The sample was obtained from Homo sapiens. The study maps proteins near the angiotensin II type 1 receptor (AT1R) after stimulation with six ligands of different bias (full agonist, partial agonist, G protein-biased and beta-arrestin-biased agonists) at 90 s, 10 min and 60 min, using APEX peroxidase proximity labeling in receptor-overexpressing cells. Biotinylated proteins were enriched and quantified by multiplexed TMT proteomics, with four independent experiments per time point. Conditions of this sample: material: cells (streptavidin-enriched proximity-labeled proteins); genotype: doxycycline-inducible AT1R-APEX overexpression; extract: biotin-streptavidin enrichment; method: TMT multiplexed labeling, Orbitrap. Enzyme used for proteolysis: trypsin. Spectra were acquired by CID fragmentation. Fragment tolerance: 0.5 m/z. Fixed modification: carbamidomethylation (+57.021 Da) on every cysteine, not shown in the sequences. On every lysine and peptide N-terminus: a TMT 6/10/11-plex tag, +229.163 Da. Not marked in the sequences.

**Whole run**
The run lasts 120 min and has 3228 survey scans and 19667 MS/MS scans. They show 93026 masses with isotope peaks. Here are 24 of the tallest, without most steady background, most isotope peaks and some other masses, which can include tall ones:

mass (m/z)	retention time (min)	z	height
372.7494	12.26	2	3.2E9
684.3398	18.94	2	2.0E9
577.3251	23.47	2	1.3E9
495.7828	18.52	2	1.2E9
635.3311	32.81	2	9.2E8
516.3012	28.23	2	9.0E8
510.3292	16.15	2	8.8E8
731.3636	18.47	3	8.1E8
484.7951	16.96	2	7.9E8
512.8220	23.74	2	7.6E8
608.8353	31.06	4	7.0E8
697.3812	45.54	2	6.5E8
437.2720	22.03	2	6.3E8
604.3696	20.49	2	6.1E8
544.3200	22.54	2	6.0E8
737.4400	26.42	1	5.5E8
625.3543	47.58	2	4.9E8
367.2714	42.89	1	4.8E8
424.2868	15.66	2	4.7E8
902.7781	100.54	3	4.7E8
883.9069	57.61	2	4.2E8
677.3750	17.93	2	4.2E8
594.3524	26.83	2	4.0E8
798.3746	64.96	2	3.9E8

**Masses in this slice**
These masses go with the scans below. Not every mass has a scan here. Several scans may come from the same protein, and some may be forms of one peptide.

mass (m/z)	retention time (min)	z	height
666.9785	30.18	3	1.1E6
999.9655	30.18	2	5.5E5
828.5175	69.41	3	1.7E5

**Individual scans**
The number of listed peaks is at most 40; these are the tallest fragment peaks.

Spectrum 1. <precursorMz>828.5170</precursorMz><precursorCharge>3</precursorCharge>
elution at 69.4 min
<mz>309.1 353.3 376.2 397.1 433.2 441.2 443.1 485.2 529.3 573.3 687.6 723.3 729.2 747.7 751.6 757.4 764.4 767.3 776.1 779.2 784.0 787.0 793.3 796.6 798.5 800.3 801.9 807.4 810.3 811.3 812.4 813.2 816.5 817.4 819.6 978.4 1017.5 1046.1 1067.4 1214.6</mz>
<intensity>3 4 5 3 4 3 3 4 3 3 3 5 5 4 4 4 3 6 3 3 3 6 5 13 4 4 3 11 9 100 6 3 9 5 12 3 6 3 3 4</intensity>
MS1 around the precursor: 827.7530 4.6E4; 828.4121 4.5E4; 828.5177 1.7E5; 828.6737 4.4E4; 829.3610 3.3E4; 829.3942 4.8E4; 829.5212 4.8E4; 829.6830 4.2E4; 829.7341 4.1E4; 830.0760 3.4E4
Annotation: none
First choice: no reliable match

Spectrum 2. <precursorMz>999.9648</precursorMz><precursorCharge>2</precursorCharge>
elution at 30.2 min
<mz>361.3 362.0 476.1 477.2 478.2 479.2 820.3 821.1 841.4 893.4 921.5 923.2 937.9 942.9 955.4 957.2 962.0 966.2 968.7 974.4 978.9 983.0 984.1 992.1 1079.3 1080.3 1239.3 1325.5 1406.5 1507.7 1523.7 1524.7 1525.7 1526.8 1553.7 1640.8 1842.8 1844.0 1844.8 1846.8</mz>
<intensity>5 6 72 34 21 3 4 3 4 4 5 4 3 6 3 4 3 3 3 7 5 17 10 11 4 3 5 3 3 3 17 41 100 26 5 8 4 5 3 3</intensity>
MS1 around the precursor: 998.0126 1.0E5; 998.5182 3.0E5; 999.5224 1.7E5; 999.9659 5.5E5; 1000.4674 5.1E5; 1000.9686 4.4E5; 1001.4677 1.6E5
Annotation:
- y14, 1523.7
- b1 +M, 361.3
- b2 +D, 476.1
- b6, 921.5
- b8 +AS, 1079.3
- b7-H2O, 974.4
- a6, 893.4
- b8 iso1, 1080.3
First choice: MDPSTCASTGSVQWSR (90%)

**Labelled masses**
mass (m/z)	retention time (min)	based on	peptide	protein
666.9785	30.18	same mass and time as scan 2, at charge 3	MDPSTCASTGSVQWSR	ADAM10
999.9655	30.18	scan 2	MDPSTCASTGSVQWSR	ADAM10
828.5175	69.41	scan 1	unlabelled	-